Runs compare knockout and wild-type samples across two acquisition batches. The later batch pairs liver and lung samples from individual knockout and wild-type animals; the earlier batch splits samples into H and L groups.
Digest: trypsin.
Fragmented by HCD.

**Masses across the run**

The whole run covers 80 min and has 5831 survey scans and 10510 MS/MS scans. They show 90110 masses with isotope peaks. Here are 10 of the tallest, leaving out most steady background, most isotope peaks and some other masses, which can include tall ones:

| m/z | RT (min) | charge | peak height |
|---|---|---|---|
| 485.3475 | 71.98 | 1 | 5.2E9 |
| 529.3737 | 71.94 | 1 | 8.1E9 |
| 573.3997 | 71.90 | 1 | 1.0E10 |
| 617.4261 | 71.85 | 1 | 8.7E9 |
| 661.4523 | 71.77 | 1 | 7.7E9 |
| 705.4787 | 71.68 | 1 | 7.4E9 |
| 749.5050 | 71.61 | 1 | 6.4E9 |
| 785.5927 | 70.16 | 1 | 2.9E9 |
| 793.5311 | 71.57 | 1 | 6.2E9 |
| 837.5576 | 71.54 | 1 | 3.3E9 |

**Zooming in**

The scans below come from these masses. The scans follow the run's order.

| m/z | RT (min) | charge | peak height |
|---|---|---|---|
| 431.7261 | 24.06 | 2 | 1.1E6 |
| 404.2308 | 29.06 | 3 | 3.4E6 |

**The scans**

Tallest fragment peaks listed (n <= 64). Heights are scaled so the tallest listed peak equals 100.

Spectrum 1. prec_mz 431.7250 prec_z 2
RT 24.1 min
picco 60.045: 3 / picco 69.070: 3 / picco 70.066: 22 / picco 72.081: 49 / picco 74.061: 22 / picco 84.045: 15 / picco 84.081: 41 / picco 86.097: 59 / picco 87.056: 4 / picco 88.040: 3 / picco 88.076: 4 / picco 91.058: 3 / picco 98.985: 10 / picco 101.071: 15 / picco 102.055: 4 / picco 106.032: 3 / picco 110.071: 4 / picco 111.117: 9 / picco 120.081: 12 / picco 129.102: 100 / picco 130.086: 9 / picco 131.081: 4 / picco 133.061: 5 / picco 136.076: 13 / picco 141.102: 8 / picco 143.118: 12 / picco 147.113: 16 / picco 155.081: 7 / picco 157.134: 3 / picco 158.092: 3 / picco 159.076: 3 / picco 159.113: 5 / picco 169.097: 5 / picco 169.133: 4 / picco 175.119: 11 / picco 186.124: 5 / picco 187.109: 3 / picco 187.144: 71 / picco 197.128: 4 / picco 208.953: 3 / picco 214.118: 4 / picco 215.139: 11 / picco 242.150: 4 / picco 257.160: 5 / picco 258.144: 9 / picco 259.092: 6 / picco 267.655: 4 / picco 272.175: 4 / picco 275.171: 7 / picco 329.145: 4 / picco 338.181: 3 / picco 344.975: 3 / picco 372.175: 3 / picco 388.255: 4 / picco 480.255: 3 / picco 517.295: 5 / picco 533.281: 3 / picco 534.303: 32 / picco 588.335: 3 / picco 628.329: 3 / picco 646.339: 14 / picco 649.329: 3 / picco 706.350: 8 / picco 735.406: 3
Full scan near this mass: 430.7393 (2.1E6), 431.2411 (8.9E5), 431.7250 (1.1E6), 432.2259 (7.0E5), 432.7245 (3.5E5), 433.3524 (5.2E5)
Peak identities: 129.102 a1; 72.081 imm. V; 534.303 y4; 70.066 imm. P; 136.076 imm. Y; 175.119 y1; 706.350 y6; 186.124 a2; 214.118 b2; 267.655 y4^2; 329.145 b3; 338.181 y2; 649.329 y5; 158.092 y1-NH3; 88.040 imm. D
Match: [Carbamidomethyl]-VGDPVYR (prob. 55%)

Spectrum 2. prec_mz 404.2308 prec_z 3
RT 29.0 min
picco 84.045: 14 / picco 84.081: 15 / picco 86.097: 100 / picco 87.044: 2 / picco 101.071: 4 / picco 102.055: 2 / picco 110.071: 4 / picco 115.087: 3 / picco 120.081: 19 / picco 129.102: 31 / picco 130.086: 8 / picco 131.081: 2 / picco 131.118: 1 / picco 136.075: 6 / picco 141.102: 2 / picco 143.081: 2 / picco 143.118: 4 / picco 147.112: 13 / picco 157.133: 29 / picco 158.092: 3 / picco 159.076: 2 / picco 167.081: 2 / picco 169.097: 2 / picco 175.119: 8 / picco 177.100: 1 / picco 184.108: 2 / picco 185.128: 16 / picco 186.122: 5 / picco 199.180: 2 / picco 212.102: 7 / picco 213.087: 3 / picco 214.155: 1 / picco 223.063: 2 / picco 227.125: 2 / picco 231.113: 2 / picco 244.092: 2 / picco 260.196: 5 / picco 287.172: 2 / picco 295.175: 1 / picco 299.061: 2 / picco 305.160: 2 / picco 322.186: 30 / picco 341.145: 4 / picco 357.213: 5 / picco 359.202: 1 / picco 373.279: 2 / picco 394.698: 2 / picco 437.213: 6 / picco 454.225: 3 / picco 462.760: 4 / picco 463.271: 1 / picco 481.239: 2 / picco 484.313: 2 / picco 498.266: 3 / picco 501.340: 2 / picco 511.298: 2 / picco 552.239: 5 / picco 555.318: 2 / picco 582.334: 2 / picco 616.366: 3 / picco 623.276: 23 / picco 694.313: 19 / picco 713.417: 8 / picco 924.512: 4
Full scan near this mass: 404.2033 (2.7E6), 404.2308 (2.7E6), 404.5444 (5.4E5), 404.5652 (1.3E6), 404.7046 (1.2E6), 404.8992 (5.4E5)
Peak identities: 86.097 imm. L/I; 129.102 y1-H2O; 84.081 imm. K-NH3; 84.045 imm. Q-NH3; 147.112 y1; 130.086 y1-NH3; 713.417 y6; 552.239 internal PNPDQ; 357.213 y6^2; 260.196 y2; 101.071 imm. Q; 462.760 y8^2; 924.512 y8; 341.145 internal PDQ; 498.266 b5; 616.366 y5; 454.225 internal PDQL; 481.239 b5-NH3; 131.081 a2; 501.340 y4; 484.313 y4-NH3; 555.318 y10^2; 159.076 b2; 373.279 y3; 287.172 b3
Match: TGKPNPDQLLK (prob. 99%)

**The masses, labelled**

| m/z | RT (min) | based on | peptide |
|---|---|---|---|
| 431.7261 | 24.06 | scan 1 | [Carbamidomethyl]-VGDPVYR (uncertain) |
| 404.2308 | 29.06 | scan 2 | TGKPNPDQLLK |